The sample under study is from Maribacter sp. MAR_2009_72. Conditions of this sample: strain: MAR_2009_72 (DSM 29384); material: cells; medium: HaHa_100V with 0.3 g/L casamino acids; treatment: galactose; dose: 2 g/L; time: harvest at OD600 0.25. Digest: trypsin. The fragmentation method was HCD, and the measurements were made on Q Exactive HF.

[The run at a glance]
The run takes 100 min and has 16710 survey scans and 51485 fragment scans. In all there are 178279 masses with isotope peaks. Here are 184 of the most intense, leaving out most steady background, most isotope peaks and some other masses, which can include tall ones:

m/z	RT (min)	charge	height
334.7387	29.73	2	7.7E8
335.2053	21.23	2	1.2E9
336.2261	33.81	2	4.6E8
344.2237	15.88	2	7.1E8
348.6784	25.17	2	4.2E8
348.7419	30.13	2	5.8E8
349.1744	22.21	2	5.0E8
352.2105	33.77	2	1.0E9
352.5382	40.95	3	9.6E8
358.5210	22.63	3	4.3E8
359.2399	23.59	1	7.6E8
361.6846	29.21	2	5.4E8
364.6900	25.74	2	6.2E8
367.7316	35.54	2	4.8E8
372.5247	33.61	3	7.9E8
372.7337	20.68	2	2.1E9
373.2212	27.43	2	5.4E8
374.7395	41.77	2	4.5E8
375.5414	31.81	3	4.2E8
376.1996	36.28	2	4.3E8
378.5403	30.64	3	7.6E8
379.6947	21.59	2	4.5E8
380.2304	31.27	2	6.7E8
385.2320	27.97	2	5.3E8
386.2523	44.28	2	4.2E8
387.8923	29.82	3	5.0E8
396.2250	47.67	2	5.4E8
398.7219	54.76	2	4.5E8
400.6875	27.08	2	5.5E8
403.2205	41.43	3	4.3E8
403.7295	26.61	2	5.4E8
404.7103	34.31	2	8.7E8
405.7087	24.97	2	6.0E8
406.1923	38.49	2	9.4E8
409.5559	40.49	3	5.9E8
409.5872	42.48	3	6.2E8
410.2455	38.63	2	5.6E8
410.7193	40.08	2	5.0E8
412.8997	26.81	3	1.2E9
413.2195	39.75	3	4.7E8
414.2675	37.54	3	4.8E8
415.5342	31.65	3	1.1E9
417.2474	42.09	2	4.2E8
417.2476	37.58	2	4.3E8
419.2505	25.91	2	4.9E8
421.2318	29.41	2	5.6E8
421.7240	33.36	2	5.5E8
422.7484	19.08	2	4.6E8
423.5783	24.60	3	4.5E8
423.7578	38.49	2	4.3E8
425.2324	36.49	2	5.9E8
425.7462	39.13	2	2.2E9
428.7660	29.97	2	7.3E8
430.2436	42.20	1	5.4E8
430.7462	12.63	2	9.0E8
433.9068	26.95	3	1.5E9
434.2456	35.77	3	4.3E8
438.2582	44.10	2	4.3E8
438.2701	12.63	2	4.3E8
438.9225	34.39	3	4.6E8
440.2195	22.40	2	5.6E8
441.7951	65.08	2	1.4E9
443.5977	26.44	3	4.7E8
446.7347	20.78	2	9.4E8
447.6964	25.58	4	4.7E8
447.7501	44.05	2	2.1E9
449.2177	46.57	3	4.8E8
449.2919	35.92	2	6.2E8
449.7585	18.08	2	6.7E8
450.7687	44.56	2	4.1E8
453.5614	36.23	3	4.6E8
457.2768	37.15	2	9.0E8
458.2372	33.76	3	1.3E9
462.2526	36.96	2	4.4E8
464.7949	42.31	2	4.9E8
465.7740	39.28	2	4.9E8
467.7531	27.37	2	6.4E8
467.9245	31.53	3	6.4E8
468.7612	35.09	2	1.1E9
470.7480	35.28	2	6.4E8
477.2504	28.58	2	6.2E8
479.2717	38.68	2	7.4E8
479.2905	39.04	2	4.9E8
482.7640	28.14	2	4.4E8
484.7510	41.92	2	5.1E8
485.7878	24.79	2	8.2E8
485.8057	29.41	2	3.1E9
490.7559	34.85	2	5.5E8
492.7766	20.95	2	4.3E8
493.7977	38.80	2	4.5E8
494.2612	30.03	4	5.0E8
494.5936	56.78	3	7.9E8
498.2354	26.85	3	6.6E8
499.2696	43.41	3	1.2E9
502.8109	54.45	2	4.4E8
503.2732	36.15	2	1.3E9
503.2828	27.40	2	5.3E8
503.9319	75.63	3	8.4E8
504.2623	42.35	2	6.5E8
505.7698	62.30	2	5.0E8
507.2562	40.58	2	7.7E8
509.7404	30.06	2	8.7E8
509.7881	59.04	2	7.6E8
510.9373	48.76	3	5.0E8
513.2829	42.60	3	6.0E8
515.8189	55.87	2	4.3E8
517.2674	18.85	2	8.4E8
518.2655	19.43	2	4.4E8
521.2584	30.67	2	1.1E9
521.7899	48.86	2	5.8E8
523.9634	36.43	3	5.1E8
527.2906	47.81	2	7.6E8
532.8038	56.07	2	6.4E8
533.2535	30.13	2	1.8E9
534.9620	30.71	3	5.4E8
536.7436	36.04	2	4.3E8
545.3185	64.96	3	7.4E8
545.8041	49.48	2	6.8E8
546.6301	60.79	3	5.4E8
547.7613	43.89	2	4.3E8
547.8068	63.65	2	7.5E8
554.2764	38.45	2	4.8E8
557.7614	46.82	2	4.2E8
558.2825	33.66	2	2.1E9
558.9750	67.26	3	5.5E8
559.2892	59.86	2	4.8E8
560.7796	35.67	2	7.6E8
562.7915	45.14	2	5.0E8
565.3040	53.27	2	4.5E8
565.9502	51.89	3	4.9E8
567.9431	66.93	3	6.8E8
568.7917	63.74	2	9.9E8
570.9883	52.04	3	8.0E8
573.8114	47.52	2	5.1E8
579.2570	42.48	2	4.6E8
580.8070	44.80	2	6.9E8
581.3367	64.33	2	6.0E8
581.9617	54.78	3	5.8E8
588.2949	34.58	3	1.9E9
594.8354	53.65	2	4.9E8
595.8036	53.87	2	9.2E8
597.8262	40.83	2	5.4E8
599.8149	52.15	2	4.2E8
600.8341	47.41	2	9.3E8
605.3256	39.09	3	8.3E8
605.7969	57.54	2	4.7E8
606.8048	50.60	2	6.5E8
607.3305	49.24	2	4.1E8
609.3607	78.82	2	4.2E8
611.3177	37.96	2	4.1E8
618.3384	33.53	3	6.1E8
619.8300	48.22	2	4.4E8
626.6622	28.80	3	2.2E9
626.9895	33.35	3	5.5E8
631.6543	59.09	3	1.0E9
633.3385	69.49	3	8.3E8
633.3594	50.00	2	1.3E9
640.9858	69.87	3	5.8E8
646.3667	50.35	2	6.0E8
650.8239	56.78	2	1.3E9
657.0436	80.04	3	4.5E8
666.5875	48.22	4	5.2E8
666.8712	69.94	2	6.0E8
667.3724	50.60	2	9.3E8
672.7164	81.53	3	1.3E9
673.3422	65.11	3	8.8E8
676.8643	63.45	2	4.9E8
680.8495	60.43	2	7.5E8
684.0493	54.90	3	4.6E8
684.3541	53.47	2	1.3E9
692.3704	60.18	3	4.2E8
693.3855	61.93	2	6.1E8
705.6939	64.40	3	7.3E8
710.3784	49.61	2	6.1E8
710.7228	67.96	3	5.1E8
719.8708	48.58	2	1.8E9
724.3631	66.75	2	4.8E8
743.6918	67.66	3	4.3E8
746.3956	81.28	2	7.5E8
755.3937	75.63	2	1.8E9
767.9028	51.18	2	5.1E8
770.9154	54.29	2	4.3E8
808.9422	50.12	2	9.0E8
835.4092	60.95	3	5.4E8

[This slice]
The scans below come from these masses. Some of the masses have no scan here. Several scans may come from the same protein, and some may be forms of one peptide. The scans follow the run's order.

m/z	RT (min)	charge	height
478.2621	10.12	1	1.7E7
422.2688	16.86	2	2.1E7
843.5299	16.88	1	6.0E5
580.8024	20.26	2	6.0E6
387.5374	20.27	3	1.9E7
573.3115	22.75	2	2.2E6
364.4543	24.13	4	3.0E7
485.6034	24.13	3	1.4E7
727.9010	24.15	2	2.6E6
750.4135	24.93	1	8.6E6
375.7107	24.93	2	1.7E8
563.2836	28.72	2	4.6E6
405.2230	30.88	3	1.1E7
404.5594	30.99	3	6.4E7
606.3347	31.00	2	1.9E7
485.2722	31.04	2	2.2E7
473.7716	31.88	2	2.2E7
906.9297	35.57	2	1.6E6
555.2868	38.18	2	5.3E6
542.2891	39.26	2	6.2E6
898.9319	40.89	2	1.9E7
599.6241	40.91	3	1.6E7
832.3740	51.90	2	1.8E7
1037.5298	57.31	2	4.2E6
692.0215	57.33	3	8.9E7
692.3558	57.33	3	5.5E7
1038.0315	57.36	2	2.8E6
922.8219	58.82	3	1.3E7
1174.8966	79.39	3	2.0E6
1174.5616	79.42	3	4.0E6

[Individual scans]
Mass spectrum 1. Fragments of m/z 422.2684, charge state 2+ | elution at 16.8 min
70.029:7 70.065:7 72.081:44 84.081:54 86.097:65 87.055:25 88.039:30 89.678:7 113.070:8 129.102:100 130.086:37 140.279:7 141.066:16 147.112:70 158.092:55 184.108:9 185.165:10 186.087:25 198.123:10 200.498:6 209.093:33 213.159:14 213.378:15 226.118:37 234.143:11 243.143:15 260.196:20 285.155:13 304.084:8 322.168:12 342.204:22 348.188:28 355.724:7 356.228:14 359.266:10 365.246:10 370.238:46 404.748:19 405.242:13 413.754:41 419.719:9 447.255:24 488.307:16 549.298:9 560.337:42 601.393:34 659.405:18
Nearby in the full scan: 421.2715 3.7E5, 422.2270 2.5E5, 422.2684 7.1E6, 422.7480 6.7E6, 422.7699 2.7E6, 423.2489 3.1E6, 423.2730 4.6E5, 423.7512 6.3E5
Sequence: NKIEVIK - confident, 99%
Source protein: Dihydrolipoyl dehydrogenase (SAMN05192545_0618, A0ABY0U3X4, Maribacter dokdonensis)
Annotated peaks:
72.081 imm V
84.081 imm K-NH3
86.097 imm L/I
87.055 a1
129.102 y1-H2O
130.086 y1-NH3
147.112 y1
226.118 b2-NH3
243.143 b2
260.196 y2
342.204 int. IEV
356.228 b3
359.266 y3
365.246 y6²⁺
413.754 precursor-NH3²⁺
488.307 y4
601.393 y5
Probably mixed in: NAVLVNSK, charge 2, m/z 422.75; its peaks: b2 186.087, y2 234.143, b3 285.155, y3 348.188, y4 447.255, y5 560.337, y6 659.405

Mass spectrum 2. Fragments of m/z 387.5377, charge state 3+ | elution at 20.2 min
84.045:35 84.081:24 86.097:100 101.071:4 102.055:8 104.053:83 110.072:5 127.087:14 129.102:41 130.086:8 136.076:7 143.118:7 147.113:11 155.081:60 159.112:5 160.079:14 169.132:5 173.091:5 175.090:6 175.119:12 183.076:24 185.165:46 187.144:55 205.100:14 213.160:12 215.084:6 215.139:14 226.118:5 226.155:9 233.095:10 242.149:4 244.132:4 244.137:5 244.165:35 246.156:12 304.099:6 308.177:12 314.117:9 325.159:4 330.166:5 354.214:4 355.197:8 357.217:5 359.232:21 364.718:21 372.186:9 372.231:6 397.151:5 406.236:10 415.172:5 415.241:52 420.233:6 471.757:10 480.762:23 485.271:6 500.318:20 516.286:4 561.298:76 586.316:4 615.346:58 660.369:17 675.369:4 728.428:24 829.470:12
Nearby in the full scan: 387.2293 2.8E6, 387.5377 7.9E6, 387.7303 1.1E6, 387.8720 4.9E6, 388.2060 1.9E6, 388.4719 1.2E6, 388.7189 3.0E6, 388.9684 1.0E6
Sequence: EAMTLDKQPK - confident, 99%
Source protein: Dihydrolipoyl dehydrogenase (SAMN05192545_0618, A0ABY0U3X4, Maribacter dokdonensis)
Annotated peaks:
84.045 imm E-H2O
84.081 imm K-NH3
86.097 imm L/I
101.071 imm Q
102.055 a1
104.053 imm M
129.102 y1-H2O
130.086 y1-NH3
147.113 y1
173.091 a2
183.076 b2-H2O
187.144 int. TL-CO
205.100 int. MT-CO
215.084 int. MT-H2O
215.139 int. TL
226.118 int. QP
226.155 y2-H2O
233.095 int. MT
242.149 y4-NH3²⁺
244.165 y2
308.177 y5²⁺
314.117 b3-H2O
330.166 int. TLD
354.214 y3-H2O
355.197 y3-NH3
364.718 y6²⁺
372.186 int. DKQ
406.236 y7-H2O²⁺
415.241 y7²⁺
471.757 y8-H2O²⁺
480.762 y8²⁺
485.271 int. LDKQ
500.318 y4
516.286 y9²⁺
615.346 y5
728.428 y6
829.470 y7

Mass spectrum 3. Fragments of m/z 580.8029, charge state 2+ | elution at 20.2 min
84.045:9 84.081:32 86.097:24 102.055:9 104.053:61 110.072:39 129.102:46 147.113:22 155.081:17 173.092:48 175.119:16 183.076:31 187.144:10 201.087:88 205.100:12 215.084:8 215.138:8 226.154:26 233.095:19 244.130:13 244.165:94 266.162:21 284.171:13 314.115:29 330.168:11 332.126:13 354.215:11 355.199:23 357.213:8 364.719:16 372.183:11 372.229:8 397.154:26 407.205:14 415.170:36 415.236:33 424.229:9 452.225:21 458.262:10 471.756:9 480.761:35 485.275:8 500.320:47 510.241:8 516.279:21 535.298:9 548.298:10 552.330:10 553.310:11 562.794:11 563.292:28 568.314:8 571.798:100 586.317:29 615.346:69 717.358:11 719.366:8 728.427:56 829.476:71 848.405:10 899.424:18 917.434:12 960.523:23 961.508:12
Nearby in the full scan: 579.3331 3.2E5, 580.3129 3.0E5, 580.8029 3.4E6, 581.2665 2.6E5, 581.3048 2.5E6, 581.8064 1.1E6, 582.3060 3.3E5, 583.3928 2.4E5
The same neutral mass as scan 2, in a different charge state and at about the same time. Recurring here: scan 2's y4, y5, y6, y6²⁺, y7, y7²⁺, y8²⁺ and y9²⁺.
Sequence: EAMTLDKQPK - confident, 99%
Source protein: Dihydrolipoyl dehydrogenase (SAMN05192545_0618, A0ABY0U3X4, Maribacter dokdonensis)
Annotated peaks:
84.045 imm E-H2O
84.081 imm K-NH3
86.097 imm L/I
102.055 a1
104.053 imm M
129.102 y1-H2O
147.113 y1
173.092 a2
183.076 b2-H2O
187.144 int. TL-CO
201.087 b2
205.100 int. MT-CO
215.084 int. MT-H2O
215.138 int. TL
226.154 y2-H2O
233.095 int. MT
244.130 int. DK
244.165 y2
314.115 b3-H2O
330.168 int. TLD
332.126 b3
354.215 y3-H2O
355.199 y3-NH3
357.213 int. LDK
364.719 y6²⁺
372.229 y3
415.170 b4-H2O
415.236 y7²⁺
458.262 int. TLDK
471.756 y8-H2O²⁺
480.761 y8²⁺
485.275 int. LDKQ
500.320 y4
516.279 y9²⁺
571.798 precursor-H2O²⁺
615.346 y5
728.427 y6
829.476 y7
899.424 b8-H2O
917.434 b8
960.523 y8

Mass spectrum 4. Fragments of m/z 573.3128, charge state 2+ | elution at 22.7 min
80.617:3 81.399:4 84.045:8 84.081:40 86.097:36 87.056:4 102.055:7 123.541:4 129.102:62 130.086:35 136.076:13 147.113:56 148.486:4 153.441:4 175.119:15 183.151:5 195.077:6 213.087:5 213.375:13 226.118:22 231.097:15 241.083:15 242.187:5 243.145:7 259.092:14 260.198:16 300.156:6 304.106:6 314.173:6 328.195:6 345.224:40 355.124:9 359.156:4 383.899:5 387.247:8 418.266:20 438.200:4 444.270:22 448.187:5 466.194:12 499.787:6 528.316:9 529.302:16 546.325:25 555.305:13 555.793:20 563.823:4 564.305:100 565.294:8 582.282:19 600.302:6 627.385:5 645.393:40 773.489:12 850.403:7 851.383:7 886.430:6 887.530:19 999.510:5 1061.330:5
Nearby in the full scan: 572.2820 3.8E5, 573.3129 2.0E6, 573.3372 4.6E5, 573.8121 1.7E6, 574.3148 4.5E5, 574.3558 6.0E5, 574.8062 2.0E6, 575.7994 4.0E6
Sequence: EENKVQGTIK - confident, 99%
Annotated peaks:
84.045 imm E-H2O
84.081 imm K-NH3
86.097 imm L/I
87.056 imm N
102.055 a1
129.102 y1-H2O
130.086 y1-NH3
147.113 y1
231.097 a2
241.083 b2-H2O
242.187 y2-H2O
243.145 int. NK
259.092 b2
260.198 y2
355.124 b3-H2O
387.247 y7²⁺
418.266 y4
444.270 y8²⁺
499.787 y9-H2O²⁺
528.316 y5-H2O
529.302 y5-NH3
546.325 y5
564.305 precursor-H2O²⁺
582.282 b5-H2O
600.302 b5
627.385 y6-H2O
645.393 y6
773.489 y7
886.430 b8
887.530 y8
999.510 b9

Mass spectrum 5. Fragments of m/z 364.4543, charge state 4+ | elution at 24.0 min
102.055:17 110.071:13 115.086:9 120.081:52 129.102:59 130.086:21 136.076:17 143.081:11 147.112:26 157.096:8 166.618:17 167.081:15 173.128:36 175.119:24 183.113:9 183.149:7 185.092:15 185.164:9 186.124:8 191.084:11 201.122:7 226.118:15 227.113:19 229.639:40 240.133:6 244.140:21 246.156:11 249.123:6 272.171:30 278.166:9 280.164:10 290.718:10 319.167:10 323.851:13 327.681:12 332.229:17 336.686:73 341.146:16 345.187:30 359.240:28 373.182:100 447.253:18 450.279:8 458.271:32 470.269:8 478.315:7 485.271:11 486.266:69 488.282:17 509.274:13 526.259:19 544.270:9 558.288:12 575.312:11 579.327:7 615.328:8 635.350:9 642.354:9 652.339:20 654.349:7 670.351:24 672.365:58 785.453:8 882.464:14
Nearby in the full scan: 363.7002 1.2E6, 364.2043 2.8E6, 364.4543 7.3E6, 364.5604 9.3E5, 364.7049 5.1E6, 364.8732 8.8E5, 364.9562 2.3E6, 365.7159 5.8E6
Sequence: SRELPSLPQDGKK - confident, 99%
Source protein: Dihydrolipoyl dehydrogenase (SAMN05192545_0618, A0ABY0U3X4, Maribacter dokdonensis)
Annotated peaks:
102.055 imm E
129.102 y1-H2O
130.086 y1-NH3
147.112 y1
157.096 int. PS-CO
166.618 y3²⁺
167.081 int. PS-H2O
173.128 int. SL-CO
183.113 int. SL-H2O
185.092 int. PS
186.124 int. GK
201.122 int. SL
226.118 int. PQ
227.113 b2-NH3
244.140 b2
323.851 y9³⁺
327.681 y6-H2O²⁺
332.229 y3
336.686 y6²⁺
341.146 int. PQD
345.187 a3
373.182 b3
447.253 y4
458.271 a4
485.271 y9²⁺
486.266 b4
526.259 int. PQDGK
558.288 y5-NH3
575.312 y5
642.354 a6
652.339 b6-H2O
654.349 y6-H2O
670.351 b6
672.365 y6
785.453 y7

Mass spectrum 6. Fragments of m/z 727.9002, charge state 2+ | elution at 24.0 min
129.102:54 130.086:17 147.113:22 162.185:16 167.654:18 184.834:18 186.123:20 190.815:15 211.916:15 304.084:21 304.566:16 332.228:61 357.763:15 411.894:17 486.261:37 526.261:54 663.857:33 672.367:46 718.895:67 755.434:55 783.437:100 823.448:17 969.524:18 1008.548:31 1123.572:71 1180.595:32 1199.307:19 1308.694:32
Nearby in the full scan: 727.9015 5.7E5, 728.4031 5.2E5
Same neutral mass as scan 5, in a different charge state and at about the same time. The peaks in common include scan 5's b4, y1, y3 and y6.
Sequence: SRELPSLPQDGKK - confident, 99%
Source protein: Dihydrolipoyl dehydrogenase (SAMN05192545_0618, A0ABY0U3X4, Maribacter dokdonensis)
Annotated peaks:
129.102 y1-H2O
130.086 y1-NH3
147.113 y1
186.123 int. GK
332.228 y3
486.261 b4
526.261 int. PQDGK
672.367 y6
718.895 precursor-H2O²⁺
783.437 b7
969.524 y9
1008.548 b9
1123.572 b10
1180.595 b11
1308.694 b12

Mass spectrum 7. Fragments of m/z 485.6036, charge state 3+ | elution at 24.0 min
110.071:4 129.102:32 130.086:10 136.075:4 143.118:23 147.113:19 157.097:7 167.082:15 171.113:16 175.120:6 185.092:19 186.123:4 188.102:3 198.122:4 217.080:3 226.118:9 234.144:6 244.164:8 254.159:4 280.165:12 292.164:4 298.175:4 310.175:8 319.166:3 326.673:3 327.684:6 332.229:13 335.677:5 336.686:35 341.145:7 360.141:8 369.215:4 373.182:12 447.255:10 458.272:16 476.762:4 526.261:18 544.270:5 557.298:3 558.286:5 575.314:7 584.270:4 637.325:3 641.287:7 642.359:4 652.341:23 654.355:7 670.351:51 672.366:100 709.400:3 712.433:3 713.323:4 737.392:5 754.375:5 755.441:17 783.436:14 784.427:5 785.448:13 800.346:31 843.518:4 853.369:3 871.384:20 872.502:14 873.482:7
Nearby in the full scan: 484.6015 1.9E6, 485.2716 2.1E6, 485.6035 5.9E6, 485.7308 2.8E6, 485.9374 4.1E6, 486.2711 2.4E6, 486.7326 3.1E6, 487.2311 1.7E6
The same neutral mass as scan 5, in a different charge state and at about the same time. Recurring here: scan 5's b6, y1, y3, y4, y5, y6, y6²⁺ and y7.
Sequence: SRELPSLPQDGKK - confident, 98%
Source protein: Dihydrolipoyl dehydrogenase (SAMN05192545_0618, A0ABY0U3X4, Maribacter dokdonensis)
Annotated peaks:
129.102 y1-H2O
130.086 y1-NH3
147.113 y1
157.097 int. PS-CO
167.082 int. PS-H2O
185.092 int. PS
186.123 int. GK
198.122 int. PQ-CO
226.118 int. PQ
280.165 int. LPS-H2O
292.164 b5²⁺
298.175 int. LPS
326.673 b6-H2O²⁺
327.684 y6-H2O²⁺
332.229 y3
335.677 b6²⁺
336.686 y6²⁺
341.145 int. PQD
373.182 b3
447.255 y4
476.762 y9-NH3²⁺
526.261 int. PQDGK
557.298 y5-H2O
558.286 y5-NH3
575.314 y5
642.359 a6
652.341 b6-H2O
654.355 y6-H2O
670.351 b6
672.366 y6
755.441 a7
783.436 b7
785.448 y7

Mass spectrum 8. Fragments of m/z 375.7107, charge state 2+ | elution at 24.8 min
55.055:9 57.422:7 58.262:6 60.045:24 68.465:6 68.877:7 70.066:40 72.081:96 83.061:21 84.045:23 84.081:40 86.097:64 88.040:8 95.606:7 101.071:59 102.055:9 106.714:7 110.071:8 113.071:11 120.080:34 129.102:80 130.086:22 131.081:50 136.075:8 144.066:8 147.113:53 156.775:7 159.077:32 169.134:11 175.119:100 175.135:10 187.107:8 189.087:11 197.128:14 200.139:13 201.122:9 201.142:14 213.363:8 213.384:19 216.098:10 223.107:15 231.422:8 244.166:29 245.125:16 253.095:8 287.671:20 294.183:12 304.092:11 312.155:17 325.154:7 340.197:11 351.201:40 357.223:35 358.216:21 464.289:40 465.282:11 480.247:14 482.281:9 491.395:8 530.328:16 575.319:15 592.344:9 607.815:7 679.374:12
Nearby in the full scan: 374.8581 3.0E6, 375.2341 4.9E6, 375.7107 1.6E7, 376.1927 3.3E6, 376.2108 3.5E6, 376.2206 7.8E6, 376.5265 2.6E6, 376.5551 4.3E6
Sequence: ASQLGFK - confident, 99%
Source protein: a variant or close relative of Dihydrolipoyl dehydrogenase (SAMN05192545_0618, A0ABY0U3X4, Maribacter dokdonensis)
Annotated peaks:
60.045 imm S
84.045 imm Q-NH3
84.081 imm K-NH3
86.097 imm L/I
101.071 imm Q
120.080 imm F
129.102 y1-H2O
130.086 y1-NH3
131.081 a2
147.113 y1
159.077 b2
294.183 y2
340.197 y6²⁺
351.201 y3
464.289 y4
575.319 y5-NH3
592.344 y5
679.374 y6

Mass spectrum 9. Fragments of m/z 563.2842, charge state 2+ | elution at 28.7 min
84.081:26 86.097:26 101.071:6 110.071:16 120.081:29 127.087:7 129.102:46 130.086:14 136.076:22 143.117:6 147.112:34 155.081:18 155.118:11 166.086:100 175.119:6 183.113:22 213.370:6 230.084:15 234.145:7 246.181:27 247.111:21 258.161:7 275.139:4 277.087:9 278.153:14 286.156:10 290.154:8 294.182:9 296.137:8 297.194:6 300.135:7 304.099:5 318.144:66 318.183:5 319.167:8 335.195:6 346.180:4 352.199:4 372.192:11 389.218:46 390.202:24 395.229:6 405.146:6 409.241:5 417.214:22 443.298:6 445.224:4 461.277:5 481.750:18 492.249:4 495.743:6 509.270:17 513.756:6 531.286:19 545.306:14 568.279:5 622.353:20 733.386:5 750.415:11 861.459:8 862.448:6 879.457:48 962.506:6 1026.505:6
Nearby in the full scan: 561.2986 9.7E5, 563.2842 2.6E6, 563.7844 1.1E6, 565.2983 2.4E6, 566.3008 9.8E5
Sequence: VM[+15.9949]EQINTFK - confident, 99%
Annotated peaks:
84.081 imm K-NH3
86.097 imm L/I
101.071 imm Q
120.081 imm F
129.102 y1-H2O
130.086 y1-NH3
147.112 y1
183.113 b2-CH4SO
247.111 b2
294.182 y2
395.229 y3
405.146 int. M[+15.9949]EQ
481.750 y8-CH4SO²⁺
492.249 y4-NH3
509.270 y4
513.756 y8²⁺
531.286 precursor-CH4SO²⁺
622.353 y5
733.386 y6-NH3
750.415 y6
861.459 y7-H2O
879.457 y7
1026.505 y8

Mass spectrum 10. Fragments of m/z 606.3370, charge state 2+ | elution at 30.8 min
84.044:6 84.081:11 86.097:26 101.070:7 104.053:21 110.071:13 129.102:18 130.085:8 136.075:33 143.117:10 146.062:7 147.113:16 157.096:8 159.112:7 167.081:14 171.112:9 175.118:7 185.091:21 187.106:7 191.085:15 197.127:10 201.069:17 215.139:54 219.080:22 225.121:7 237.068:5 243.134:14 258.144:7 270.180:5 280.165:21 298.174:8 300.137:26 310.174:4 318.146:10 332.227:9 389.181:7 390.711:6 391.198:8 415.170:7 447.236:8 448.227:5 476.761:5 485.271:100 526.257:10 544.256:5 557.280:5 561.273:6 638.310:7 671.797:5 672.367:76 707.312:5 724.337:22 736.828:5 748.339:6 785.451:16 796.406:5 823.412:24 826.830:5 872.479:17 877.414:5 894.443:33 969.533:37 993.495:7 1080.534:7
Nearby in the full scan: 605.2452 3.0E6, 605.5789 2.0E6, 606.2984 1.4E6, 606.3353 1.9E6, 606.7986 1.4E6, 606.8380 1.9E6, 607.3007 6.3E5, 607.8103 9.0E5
Against scan 6, this peptide measures about 243.13 Da lighter. Recurring here: that scan's y1, y3, y6 and y9. Moved by the same mass: scan 6's b4 to 243.134 (b2 here).
Sequence: ELPSLPQDGKK - confident, 99%
Source protein: Dihydrolipoyl dehydrogenase (SAMN05192545_0618, A0ABY0U3X4, Maribacter dokdonensis)
Annotated peaks:
84.044 imm E-H2O
84.081 imm K-NH3
86.097 imm L/I
101.070 imm Q
129.102 y1-H2O
130.085 y1-NH3
147.113 y1
157.096 int. PS-CO
167.081 int. PS-H2O
185.091 int. PS
215.139 a2
225.121 b2-H2O
243.134 b2
280.165 int. LPS-H2O
298.174 int. LPS
332.227 y3
476.761 y9-NH3²⁺
485.271 y9²⁺
638.310 int. PSLPQD
672.367 y6
785.451 y7
872.479 y8
969.533 y9

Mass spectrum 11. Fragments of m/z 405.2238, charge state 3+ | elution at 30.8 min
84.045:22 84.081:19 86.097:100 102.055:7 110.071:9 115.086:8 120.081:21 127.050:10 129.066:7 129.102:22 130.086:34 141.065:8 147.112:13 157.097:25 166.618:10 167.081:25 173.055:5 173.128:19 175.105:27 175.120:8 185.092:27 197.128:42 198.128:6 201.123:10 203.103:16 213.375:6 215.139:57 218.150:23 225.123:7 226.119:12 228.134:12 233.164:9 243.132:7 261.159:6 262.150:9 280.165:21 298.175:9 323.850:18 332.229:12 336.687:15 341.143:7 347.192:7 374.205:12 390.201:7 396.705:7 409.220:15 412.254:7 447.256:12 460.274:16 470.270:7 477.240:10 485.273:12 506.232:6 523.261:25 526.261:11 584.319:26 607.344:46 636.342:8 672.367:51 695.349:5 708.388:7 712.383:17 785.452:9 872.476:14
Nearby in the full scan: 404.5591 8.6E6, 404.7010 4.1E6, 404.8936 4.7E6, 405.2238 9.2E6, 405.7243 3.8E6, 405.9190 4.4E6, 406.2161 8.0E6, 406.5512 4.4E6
Sequence: ELPSLPQDGKK at M+2 - fairly confident, 90%
Source protein: Dihydrolipoyl dehydrogenase (SAMN05192545_0618, A0ABY0U3X4, Maribacter dokdonensis)
Annotated peaks:
84.045 imm E-H2O
84.081 imm K-NH3
86.097 imm L/I
102.055 a1
129.102 y1-H2O
130.086 y1-NH3
147.112 y1
166.618 y3²⁺
215.139 a2
225.123 b2-H2O
243.132 b2
280.165 int. LPS-H2O
298.175 int. LPS
323.850 y9³⁺
332.229 y3
336.687 y6²⁺
341.143 int. PQD
447.256 y4
485.273 y9²⁺
526.261 int. PQDGK
672.367 y6
785.452 y7
872.476 y8

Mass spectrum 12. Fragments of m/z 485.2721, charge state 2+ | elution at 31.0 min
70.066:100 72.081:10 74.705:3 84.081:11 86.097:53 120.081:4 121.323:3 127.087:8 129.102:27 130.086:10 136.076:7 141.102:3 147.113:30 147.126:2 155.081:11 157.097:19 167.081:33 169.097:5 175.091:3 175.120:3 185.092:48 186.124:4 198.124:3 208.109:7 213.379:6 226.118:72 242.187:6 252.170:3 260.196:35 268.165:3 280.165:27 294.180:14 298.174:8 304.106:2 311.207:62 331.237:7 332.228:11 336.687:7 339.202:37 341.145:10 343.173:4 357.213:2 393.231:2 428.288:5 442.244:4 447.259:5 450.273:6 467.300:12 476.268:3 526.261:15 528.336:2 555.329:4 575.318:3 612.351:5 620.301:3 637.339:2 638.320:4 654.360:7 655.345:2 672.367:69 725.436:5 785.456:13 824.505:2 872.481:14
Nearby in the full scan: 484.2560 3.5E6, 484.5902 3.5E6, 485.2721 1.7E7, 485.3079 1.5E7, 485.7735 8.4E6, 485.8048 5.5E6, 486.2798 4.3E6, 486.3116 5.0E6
Relative to scan 10, the neutral mass is about 242.13 Da lighter. The peaks in common include scan 10's y1, y3, y6, y7 and y8.
Sequence: PSLPQDGKK - confident, 99%
Source protein: Dihydrolipoyl dehydrogenase (SAMN05192545_0618, A0ABY0U3X4, Maribacter dokdonensis)
Annotated peaks:
70.066 imm P
84.081 imm K-NH3
86.097 imm L/I
129.102 y1-H2O
130.086 y1-NH3
147.113 y1
157.097 a2
167.081 b2-H2O
185.092 b2
186.124 int. GK
198.124 int. PQ-CO
226.118 int. PQ
280.165 b3-H2O
298.174 b3
332.228 y3
336.687 y6²⁺
339.202 int. LPQ
341.145 int. PQD
393.231 y7²⁺
447.259 y4
476.268 precursor-H2O²⁺
526.261 int. PQDGK
575.318 y5
620.301 b6-H2O
638.320 b6
654.360 y6-H2O
655.345 y6-NH3
672.367 y6
785.456 y7
872.481 y8

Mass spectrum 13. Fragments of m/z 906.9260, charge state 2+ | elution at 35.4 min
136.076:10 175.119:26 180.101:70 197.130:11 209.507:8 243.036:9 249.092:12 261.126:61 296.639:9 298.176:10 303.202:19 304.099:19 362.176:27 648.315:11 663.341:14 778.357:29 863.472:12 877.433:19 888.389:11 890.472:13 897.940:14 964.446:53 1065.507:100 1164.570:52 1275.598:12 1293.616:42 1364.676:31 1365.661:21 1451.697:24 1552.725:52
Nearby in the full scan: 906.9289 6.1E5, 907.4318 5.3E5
Sequence: IM[+15.9949]TSAEVTSVDTSGDGVK - fairly confident, 90%
Source protein: Dihydrolipoyl dehydrogenase (SAMN05192545_0618, A0ABY0U3X4, Maribacter dokdonensis)
Annotated peaks:
197.130 b2-CH4SO
249.092 int. M[+15.9949]T
261.126 b2
298.176 b3-CH4SO
303.202 y3
362.176 b3
663.341 y7
778.357 y8
877.433 y9
897.940 precursor-H2O²⁺
964.446 y10
1065.507 y11
1164.570 y12
1275.598 y13-H2O
1293.616 y13
1364.676 y14
1451.697 y15
1552.725 y16

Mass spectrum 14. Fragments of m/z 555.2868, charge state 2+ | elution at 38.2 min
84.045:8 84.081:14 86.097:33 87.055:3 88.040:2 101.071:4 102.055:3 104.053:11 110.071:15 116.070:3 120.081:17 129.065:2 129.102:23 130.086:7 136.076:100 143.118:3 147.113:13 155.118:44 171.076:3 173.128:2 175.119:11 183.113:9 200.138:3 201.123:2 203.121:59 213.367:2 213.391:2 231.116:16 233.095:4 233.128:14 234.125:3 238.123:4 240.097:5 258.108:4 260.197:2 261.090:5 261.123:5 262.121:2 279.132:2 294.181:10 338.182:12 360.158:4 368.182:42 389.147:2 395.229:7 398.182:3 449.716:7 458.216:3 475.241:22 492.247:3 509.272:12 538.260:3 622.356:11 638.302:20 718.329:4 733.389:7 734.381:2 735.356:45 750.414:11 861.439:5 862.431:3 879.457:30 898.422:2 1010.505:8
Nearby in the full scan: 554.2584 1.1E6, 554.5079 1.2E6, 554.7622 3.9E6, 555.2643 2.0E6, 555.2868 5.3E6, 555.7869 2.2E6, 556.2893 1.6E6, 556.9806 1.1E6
Relative to scan 9, the neutral mass is about 15.99 Da lighter. The peaks in common include that scan's y1, y2, y3, y4, y5, y6 and y7. Shifted by that mass: scan 9's b2 to 231.116, y8 to 1010.505.
Sequence: VMEQINTFK - confident, 99%
Annotated peaks:
84.045 imm E-H2O
84.081 imm K-NH3
86.097 imm L/I
87.055 imm N
101.071 imm Q
102.055 imm E
104.053 imm M
120.081 imm F
129.102 y1-H2O
130.086 y1-NH3
147.113 y1
203.121 a2
231.116 b2
294.181 y2
360.158 b3
389.147 int. MEQ
395.229 y3
492.247 y4-NH3
509.272 y4
622.356 y5
733.389 y6-NH3
750.414 y6
861.439 y7-H2O
862.431 y7-NH3
879.457 y7
1010.505 y8

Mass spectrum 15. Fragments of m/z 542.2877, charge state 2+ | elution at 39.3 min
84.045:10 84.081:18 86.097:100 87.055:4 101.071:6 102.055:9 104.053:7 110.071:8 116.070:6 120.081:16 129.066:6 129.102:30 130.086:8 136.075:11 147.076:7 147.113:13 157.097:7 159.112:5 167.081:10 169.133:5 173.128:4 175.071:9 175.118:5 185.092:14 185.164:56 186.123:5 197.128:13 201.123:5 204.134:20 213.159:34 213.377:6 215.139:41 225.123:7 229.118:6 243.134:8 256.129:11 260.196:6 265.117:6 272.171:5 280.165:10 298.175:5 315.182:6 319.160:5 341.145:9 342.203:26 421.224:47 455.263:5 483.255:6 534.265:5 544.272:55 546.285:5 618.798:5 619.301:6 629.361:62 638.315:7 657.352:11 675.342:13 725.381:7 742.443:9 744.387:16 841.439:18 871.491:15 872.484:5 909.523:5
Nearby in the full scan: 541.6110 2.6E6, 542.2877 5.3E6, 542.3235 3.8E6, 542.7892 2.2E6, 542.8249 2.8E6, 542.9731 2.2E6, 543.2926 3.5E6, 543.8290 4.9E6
Compared with scan 10, the neutral mass is about 128.10 Da lighter. Recurring here: scan 10's b2 and y1. Moved by the same mass: scan 10's y3 to 204.134 (y2 here), y6 to 544.272 (y5 here), y7 to 657.352 (y6 here), y8 to 744.387 (y7 here), y9 to 841.439 (y8 here).
Sequence: ELPSLPQDGK - confident, 99%
Source protein: Dihydrolipoyl dehydrogenase (SAMN05192545_0618, A0ABY0U3X4, Maribacter dokdonensis)
Annotated peaks:
84.045 imm E-H2O
84.081 imm K-NH3
86.097 imm L/I
101.071 imm Q
102.055 a1
129.102 y1-H2O
130.086 y1-NH3
147.113 y1
186.123 y2-H2O
204.134 y2
215.139 a2
225.123 b2-H2O
243.134 b2
280.165 int. LPS-H2O
298.175 int. LPS
319.160 y3
341.145 int. PQD
421.224 y8²⁺
544.272 y5
638.315 int. PSLPQD
657.352 y6
744.387 y7
841.439 y8
Probably mixed in: IVEIPASNLK, charge 2, m/z 542.32; its peaks: b2 213.159, y2 260.196, b3 342.203, y6 629.361, y7 742.443, y8 871.491

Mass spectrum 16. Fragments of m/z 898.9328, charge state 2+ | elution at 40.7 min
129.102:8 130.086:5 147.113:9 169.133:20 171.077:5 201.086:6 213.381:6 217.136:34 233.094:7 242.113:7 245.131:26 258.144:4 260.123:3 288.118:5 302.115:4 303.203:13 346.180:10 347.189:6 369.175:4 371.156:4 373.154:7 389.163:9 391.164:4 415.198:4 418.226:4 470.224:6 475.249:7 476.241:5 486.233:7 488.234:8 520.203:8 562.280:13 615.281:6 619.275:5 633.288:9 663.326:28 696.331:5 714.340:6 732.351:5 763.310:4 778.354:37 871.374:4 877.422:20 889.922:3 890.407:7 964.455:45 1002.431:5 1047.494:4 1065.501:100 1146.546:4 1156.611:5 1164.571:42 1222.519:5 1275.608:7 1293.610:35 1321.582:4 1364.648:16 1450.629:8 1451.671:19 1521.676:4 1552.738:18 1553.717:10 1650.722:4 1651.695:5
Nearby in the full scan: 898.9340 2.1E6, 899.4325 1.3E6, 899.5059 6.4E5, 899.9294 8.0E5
Relative to scan 13, this peptide measures about 15.99 Da lighter. Recurring here: scan 13's y9, y10, y11, y12, y13, y14, y15 and y16.
Sequence: IMTSAEVTSVDTSGDGVK - confident, 99%
Source protein: Dihydrolipoyl dehydrogenase (SAMN05192545_0618, A0ABY0U3X4, Maribacter dokdonensis)
Annotated peaks:
129.102 y1-H2O
130.086 y1-NH3
147.113 y1
201.086 int. AE
217.136 a2
233.094 int. MT
242.113 int. TSA-H2O
245.131 b2
260.123 int. TSA
288.118 int. SAE
303.203 y3
346.180 b3
389.163 int. TSAE
391.164 int. MTSA
415.198 b4-H2O
418.226 y4
475.249 y5
486.233 b5-H2O
562.280 y6
615.281 b6-H2O
633.288 b6
663.326 y7
714.340 b7-H2O
732.351 b7
778.354 y8
877.422 y9
889.922 precursor-H2O²⁺
890.407 precursor-NH3²⁺
964.455 y10
1047.494 y11-H2O
1065.501 y11
1164.571 y12
1275.608 y13-H2O
1293.610 y13
1364.648 y14
1451.671 y15
1552.738 y16

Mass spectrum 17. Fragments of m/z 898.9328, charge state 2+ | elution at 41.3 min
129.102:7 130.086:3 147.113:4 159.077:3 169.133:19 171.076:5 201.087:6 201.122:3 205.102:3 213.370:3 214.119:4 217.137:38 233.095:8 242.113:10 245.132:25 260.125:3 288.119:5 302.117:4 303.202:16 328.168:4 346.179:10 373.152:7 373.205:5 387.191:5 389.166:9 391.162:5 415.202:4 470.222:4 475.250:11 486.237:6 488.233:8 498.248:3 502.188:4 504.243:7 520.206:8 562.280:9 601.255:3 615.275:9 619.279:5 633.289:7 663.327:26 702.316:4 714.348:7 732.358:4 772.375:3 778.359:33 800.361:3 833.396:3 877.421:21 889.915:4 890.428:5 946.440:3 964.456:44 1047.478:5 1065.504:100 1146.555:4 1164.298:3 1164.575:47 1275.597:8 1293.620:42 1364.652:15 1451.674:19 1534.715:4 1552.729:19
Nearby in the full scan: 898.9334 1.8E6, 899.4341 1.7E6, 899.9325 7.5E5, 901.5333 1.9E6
Same precursor as scan 16. The peaks in common include that scan's y9, y10, y11, y12, y13, y14, y15 and y16.
Sequence: IMTSAEVTSVDTSGDGVK - confident, 99%
Source protein: Dihydrolipoyl dehydrogenase (SAMN05192545_0618, A0ABY0U3X4, Maribacter dokdonensis)
Annotated peaks:
129.102 y1-H2O
130.086 y1-NH3
147.113 y1
159.077 int. SA
201.087 int. AE
201.122 int. VT
205.102 int. MT-CO
217.137 a2
233.095 int. MT
242.113 int. TSA-H2O
245.132 b2
260.125 int. TSA
288.119 int. SAE
303.202 y3
328.168 b3-H2O
346.179 b3
389.166 int. TSAE
391.162 int. MTSA
415.202 b4-H2O
475.250 y5
486.237 b5-H2O
504.243 b5
562.280 y6
615.275 b6-H2O
633.289 b6
663.327 y7
714.348 b7-H2O
732.358 b7
778.359 y8
833.396 b8
877.421 y9
946.440 y10-H2O
964.456 y10
1065.504 y11
1146.555 y12-H2O
1164.575 y12
1275.597 y13-H2O
1293.620 y13
1364.652 y14
1451.674 y15
1534.715 y16-H2O
1552.729 y16

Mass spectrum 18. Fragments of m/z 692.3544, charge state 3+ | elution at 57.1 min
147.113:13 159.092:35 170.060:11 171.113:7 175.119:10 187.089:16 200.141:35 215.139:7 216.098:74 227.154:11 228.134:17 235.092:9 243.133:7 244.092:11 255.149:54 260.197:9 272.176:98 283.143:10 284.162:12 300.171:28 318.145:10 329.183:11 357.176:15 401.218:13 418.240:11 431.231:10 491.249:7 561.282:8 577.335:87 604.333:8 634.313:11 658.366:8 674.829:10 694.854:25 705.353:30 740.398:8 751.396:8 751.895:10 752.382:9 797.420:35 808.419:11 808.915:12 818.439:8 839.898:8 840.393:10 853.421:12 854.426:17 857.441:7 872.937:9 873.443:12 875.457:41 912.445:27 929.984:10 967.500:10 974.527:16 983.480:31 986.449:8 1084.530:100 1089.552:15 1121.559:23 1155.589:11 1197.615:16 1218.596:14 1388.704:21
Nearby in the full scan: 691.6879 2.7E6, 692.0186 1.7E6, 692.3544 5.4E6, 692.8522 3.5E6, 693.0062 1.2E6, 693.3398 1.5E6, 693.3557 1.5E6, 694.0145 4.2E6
Sequence: TNIENIGLEDVGIATDRDK at M+2 - fairly confident, 95% or TNIEN[+0.9840]IGLEDVGIATDRDK at M+1 - doubtful, 5%
A deamidated peptide is hard to tell from a heavier isotope of the unmodified one.
Source protein: Dihydrolipoyl dehydrogenase (SAMN05192545_0618, A0ABY0U3X4, Maribacter dokdonensis)
Annotated peaks (best match):
147.113 y1
216.098 b2
329.183 b3
357.176 int. NIE
401.218 y3-NH3
418.240 y3
634.313 y5
694.854 y13²⁺
705.353 y6
751.396 y14²⁺
751.895 y14²⁺+i
808.419 y15²⁺
808.915 y15²⁺+i
818.439 y7
857.441 y8-H2O
872.937 y16²⁺
873.443 y16²⁺+i
875.457 y8
974.527 y9
1089.552 y10
1218.596 y11
1388.704 y13

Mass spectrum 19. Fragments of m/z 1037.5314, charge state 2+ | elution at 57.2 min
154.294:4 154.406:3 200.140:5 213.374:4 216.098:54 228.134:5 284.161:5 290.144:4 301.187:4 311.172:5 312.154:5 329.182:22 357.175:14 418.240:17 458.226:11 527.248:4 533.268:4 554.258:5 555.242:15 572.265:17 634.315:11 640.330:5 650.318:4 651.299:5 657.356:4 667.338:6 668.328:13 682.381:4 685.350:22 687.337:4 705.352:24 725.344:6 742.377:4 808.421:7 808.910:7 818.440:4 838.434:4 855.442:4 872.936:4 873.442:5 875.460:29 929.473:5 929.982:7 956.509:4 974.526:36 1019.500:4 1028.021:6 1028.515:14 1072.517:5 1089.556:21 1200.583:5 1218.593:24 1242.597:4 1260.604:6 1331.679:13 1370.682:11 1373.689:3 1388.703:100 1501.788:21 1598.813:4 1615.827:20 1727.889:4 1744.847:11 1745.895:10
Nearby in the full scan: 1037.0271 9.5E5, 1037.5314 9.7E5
Sequence: TNIENIGLEDVGIATDRDK at M+1 - confident, 99%
Source protein: Dihydrolipoyl dehydrogenase (SAMN05192545_0618, A0ABY0U3X4, Maribacter dokdonensis)
Annotated peaks:
200.140 int. NI-CO
216.098 b2
228.134 int. NI
301.187 a3
311.172 b3-H2O
312.154 b3-NH3
329.182 b3
357.175 int. NIE
418.240 y3
458.226 b4
533.268 y4
554.258 b5-H2O
555.242 b5-NH3
572.265 b5
634.315 y5
657.356 a6
667.338 b6-H2O
668.328 b6-NH3
685.350 b6
687.337 y6-H2O
705.352 y6
725.344 b7-NH3
742.377 b7
808.421 y15²⁺
818.440 y7
838.434 b8-NH3
872.936 y16²⁺
873.442 y16²⁺+i
875.460 y8
929.473 y17²⁺
929.982 y17²⁺+i
956.509 y9-H2O
974.526 y9
1028.021 precursor-H2O²⁺
1028.515 precursor-NH3²⁺
1072.517 y10-NH3
1089.556 y10
1200.583 y11-H2O
1218.593 y11
1331.679 y12
1370.682 y13-H2O
1388.703 y13
1501.788 y14
1598.813 y15-NH3
1615.827 y15
1744.847 y16

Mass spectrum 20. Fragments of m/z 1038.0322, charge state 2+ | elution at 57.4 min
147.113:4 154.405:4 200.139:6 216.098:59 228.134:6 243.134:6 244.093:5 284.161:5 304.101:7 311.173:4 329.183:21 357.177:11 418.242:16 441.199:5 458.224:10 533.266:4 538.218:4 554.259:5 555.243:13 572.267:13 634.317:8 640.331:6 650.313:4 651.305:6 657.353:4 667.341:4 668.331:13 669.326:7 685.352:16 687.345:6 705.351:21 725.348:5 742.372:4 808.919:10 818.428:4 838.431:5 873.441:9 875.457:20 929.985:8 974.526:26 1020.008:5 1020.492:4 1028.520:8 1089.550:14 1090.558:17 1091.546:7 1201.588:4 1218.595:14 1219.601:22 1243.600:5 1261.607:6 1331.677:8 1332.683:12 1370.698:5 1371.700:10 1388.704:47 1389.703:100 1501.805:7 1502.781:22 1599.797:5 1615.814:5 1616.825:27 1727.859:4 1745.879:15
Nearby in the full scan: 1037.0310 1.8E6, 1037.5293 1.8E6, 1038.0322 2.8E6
Sequence: TNIENIGLEDVGIATDRDK at M+2 - confident, 99%
Source protein: Dihydrolipoyl dehydrogenase (SAMN05192545_0618, A0ABY0U3X4, Maribacter dokdonensis)
Annotated peaks:
147.113 y1
200.139 int. NI-CO
216.098 b2
228.134 int. NI
243.134 int. IE
244.093 int. EN
311.173 b3-H2O
329.183 b3
357.177 int. NIE
418.242 y3
441.199 b4-NH3
458.224 b4
533.266 y4
554.259 b5-H2O
555.243 b5-NH3
572.267 b5
634.317 y5
657.353 a6
667.341 b6-H2O
668.331 b6-NH3
685.352 b6
687.345 y6-H2O
705.351 y6
725.348 b7-NH3
742.372 b7
818.428 y7
838.431 b8-NH3
875.457 y8
974.526 y9
1028.520 precursor-NH3²⁺
1089.550 y10
1090.558 y10+i
1218.595 y11
1219.601 y11+i
1331.677 y12
1332.683 y12+i
1370.698 y13-H2O
1371.700 y13-H2O+i
1388.704 y13
1389.703 y13+i
1615.814 y15
1616.825 y15+i
1727.859 y16-NH3

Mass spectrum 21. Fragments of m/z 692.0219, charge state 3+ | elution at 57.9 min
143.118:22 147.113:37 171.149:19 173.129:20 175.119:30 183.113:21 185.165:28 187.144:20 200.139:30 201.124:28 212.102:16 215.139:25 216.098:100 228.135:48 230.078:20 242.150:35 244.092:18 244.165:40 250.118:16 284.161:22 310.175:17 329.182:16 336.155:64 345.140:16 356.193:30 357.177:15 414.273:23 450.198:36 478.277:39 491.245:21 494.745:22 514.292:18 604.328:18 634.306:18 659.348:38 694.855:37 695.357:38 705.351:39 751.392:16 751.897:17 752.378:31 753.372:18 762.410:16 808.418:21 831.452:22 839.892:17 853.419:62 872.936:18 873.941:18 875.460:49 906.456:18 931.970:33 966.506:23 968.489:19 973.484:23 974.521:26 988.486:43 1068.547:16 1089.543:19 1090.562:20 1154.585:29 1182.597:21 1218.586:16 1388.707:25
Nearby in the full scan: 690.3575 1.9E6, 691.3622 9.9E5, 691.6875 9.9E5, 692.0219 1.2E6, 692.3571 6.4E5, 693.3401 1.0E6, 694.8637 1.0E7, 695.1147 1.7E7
Sequence: TNIENIGLEDVGIATDRDK at M+1 - confident, 99%
Source protein: Dihydrolipoyl dehydrogenase (SAMN05192545_0618, A0ABY0U3X4, Maribacter dokdonensis)
Annotated peaks:
147.113 y1
216.098 b2
242.150 int. GIA
329.182 b3
357.177 int. NIE
634.306 y5
694.855 y13²⁺
695.357 y13²⁺+i
705.351 y6
751.392 y14²⁺
751.897 y14²⁺+i
808.418 y15²⁺
872.936 y16²⁺
875.460 y8
906.456 b17²⁺
974.521 y9
1089.543 y10
1218.586 y11
1388.707 y13

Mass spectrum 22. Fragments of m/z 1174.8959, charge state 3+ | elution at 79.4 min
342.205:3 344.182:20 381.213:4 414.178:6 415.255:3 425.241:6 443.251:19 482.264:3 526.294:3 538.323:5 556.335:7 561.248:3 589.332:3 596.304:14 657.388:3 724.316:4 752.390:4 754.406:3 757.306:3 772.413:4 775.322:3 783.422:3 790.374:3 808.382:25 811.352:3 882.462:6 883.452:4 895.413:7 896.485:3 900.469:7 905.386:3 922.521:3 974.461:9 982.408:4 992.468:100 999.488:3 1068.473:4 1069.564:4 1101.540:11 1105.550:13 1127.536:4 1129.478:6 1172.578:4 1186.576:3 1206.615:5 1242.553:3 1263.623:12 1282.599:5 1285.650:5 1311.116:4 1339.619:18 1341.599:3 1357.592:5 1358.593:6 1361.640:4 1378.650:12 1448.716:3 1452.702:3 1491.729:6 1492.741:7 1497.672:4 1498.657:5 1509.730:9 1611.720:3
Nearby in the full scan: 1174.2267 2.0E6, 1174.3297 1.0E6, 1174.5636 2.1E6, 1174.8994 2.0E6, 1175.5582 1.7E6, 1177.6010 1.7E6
Sequence: TIEVLTDQPGMQFYSGNFLDGTLPSPDGGTYAK at M+3 - fairly confident, 85% or TIEVLTDQPGMQFYSGN[+0.9840]FLDGTLPSPDGGTYAK at M+2 - doubtful, 10%
A deamidated peptide is hard to tell from a heavier isotope of the unmodified one.
Annotated peaks (best match):
342.205 int. IEV
344.182 b3
381.213 y3
414.178 int. QPGM
415.255 a4
425.241 b4-H2O
443.251 b4
482.264 y4
538.323 b5-H2O
556.335 b5
561.248 int. PGMQF
596.304 y6
657.388 b6
724.316 int. PGMQFY
754.406 b7-H2O
772.413 b7
790.374 y8-H2O
808.382 y8
882.462 b8-H2O
883.452 b8-NH3
895.413 y9
900.469 b8
974.461 y10-H2O
992.468 y10
1105.550 y11
1206.615 y12
1263.623 y13
1361.640 y14-NH3
1378.650 y14
1491.729 y15
1492.741 y15+i

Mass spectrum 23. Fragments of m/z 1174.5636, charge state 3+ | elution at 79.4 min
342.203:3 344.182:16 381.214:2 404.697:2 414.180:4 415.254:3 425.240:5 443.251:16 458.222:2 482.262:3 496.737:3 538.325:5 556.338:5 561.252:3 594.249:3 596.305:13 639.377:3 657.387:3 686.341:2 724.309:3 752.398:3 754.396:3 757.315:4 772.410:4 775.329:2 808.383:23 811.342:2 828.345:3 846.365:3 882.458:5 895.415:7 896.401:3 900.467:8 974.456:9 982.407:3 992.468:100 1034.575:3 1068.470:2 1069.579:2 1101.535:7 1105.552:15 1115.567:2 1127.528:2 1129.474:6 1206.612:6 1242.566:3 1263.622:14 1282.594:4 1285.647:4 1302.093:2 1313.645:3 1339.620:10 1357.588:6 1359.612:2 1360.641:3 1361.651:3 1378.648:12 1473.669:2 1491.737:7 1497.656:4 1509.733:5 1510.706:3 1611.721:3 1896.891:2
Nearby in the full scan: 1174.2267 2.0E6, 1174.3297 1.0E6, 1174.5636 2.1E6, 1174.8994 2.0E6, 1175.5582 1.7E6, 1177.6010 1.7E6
Sequence: TIEVLTDQPGMQFYSGNFLDGTLPSPDGGTYAK at M+2 - confident, 98%
Annotated peaks:
342.203 int. IEV
344.182 b3
381.214 y3
404.697 y8²⁺
414.180 int. QPGM
415.254 a4
425.240 b4-H2O
443.251 b4
458.222 int. LTDQ
482.262 y4
496.737 y10²⁺
538.325 b5-H2O
556.338 b5
561.252 int. PGMQF
596.305 y6
639.377 b6-H2O
657.387 b6
724.309 int. PGMQFY
754.396 b7-H2O
772.410 b7
808.383 y8
882.458 b8-H2O
895.415 y9
900.467 b8
974.456 y10-H2O
992.468 y10
1105.552 y11
1206.612 y12
1263.622 y13
1285.647 a12
1302.093 y25-NH3²⁺
1313.645 b12
1360.641 y14-H2O
1361.651 y14-H2O+i
1378.648 y14
1473.669 y28-H2O²⁺
1491.737 y15
1896.891 y19

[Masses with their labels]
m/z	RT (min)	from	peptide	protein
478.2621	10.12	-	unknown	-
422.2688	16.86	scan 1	NKIEVIK	Dihydrolipoyl dehydrogenase (A0ABY0U3X4)
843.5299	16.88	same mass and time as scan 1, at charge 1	NKIEVIK	Dihydrolipoyl dehydrogenase (A0ABY0U3X4)
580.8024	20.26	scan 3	EAMTLDKQPK	Dihydrolipoyl dehydrogenase (A0ABY0U3X4)
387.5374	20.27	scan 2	EAMTLDKQPK	Dihydrolipoyl dehydrogenase (A0ABY0U3X4)
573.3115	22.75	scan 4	EENKVQGTIK	-
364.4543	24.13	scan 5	SRELPSLPQDGKK	Dihydrolipoyl dehydrogenase (A0ABY0U3X4)
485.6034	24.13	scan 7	SRELPSLPQDGKK	Dihydrolipoyl dehydrogenase (A0ABY0U3X4)
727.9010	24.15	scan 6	SRELPSLPQDGKK	Dihydrolipoyl dehydrogenase (A0ABY0U3X4)
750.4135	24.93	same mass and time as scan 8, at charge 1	ASQLGFK	a variant or close relative of Dihydrolipoyl dehydrogenase (A0ABY0U3X4)
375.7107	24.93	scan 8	ASQLGFK	a variant or close relative of Dihydrolipoyl dehydrogenase (A0ABY0U3X4)
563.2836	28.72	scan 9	VM[+15.9949]EQINTFK	-
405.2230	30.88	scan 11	ELPSLPQDGKK at M+2	Dihydrolipoyl dehydrogenase (A0ABY0U3X4)
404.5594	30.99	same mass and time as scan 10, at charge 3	ELPSLPQDGKK	Dihydrolipoyl dehydrogenase (A0ABY0U3X4)
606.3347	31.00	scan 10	ELPSLPQDGKK	Dihydrolipoyl dehydrogenase (A0ABY0U3X4)
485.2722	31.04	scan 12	PSLPQDGKK	Dihydrolipoyl dehydrogenase (A0ABY0U3X4)
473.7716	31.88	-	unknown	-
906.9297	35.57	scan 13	IM[+15.9949]TSAEVTSVDTSGDGVK	Dihydrolipoyl dehydrogenase (A0ABY0U3X4)
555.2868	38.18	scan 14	VMEQINTFK	-
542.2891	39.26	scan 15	ELPSLPQDGK	Dihydrolipoyl dehydrogenase (A0ABY0U3X4)
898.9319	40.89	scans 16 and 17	IMTSAEVTSVDTSGDGVK	Dihydrolipoyl dehydrogenase (A0ABY0U3X4)
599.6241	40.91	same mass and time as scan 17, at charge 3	IMTSAEVTSVDTSGDGVK	Dihydrolipoyl dehydrogenase (A0ABY0U3X4)
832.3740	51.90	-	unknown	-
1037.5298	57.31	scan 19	TNIENIGLEDVGIATDRDK at M+1	Dihydrolipoyl dehydrogenase (A0ABY0U3X4)
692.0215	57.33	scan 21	TNIENIGLEDVGIATDRDK at M+1	Dihydrolipoyl dehydrogenase (A0ABY0U3X4)
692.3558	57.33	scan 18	TNIENIGLEDVGIATDRDK at M+2	Dihydrolipoyl dehydrogenase (A0ABY0U3X4)
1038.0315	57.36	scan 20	TNIENIGLEDVGIATDRDK at M+2	Dihydrolipoyl dehydrogenase (A0ABY0U3X4)
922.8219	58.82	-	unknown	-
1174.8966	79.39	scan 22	TIEVLTDQPGMQFYSGNFLDGTLPSPDGGTYAK at M+3	-
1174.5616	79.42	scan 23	TIEVLTDQPGMQFYSGNFLDGTLPSPDGGTYAK at M+2	-

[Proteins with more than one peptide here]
- Scans 1, 2, 3, 5, 6, 7, 8, 10, 11, 12, 13, 15, 16, 17, 18, 19, 20 and 21: 9 peptides of Dihydrolipoyl dehydrogenase (SAMN05192545_0618, A0ABY0U3X4, Maribacter dokdonensis) or of its close relatives.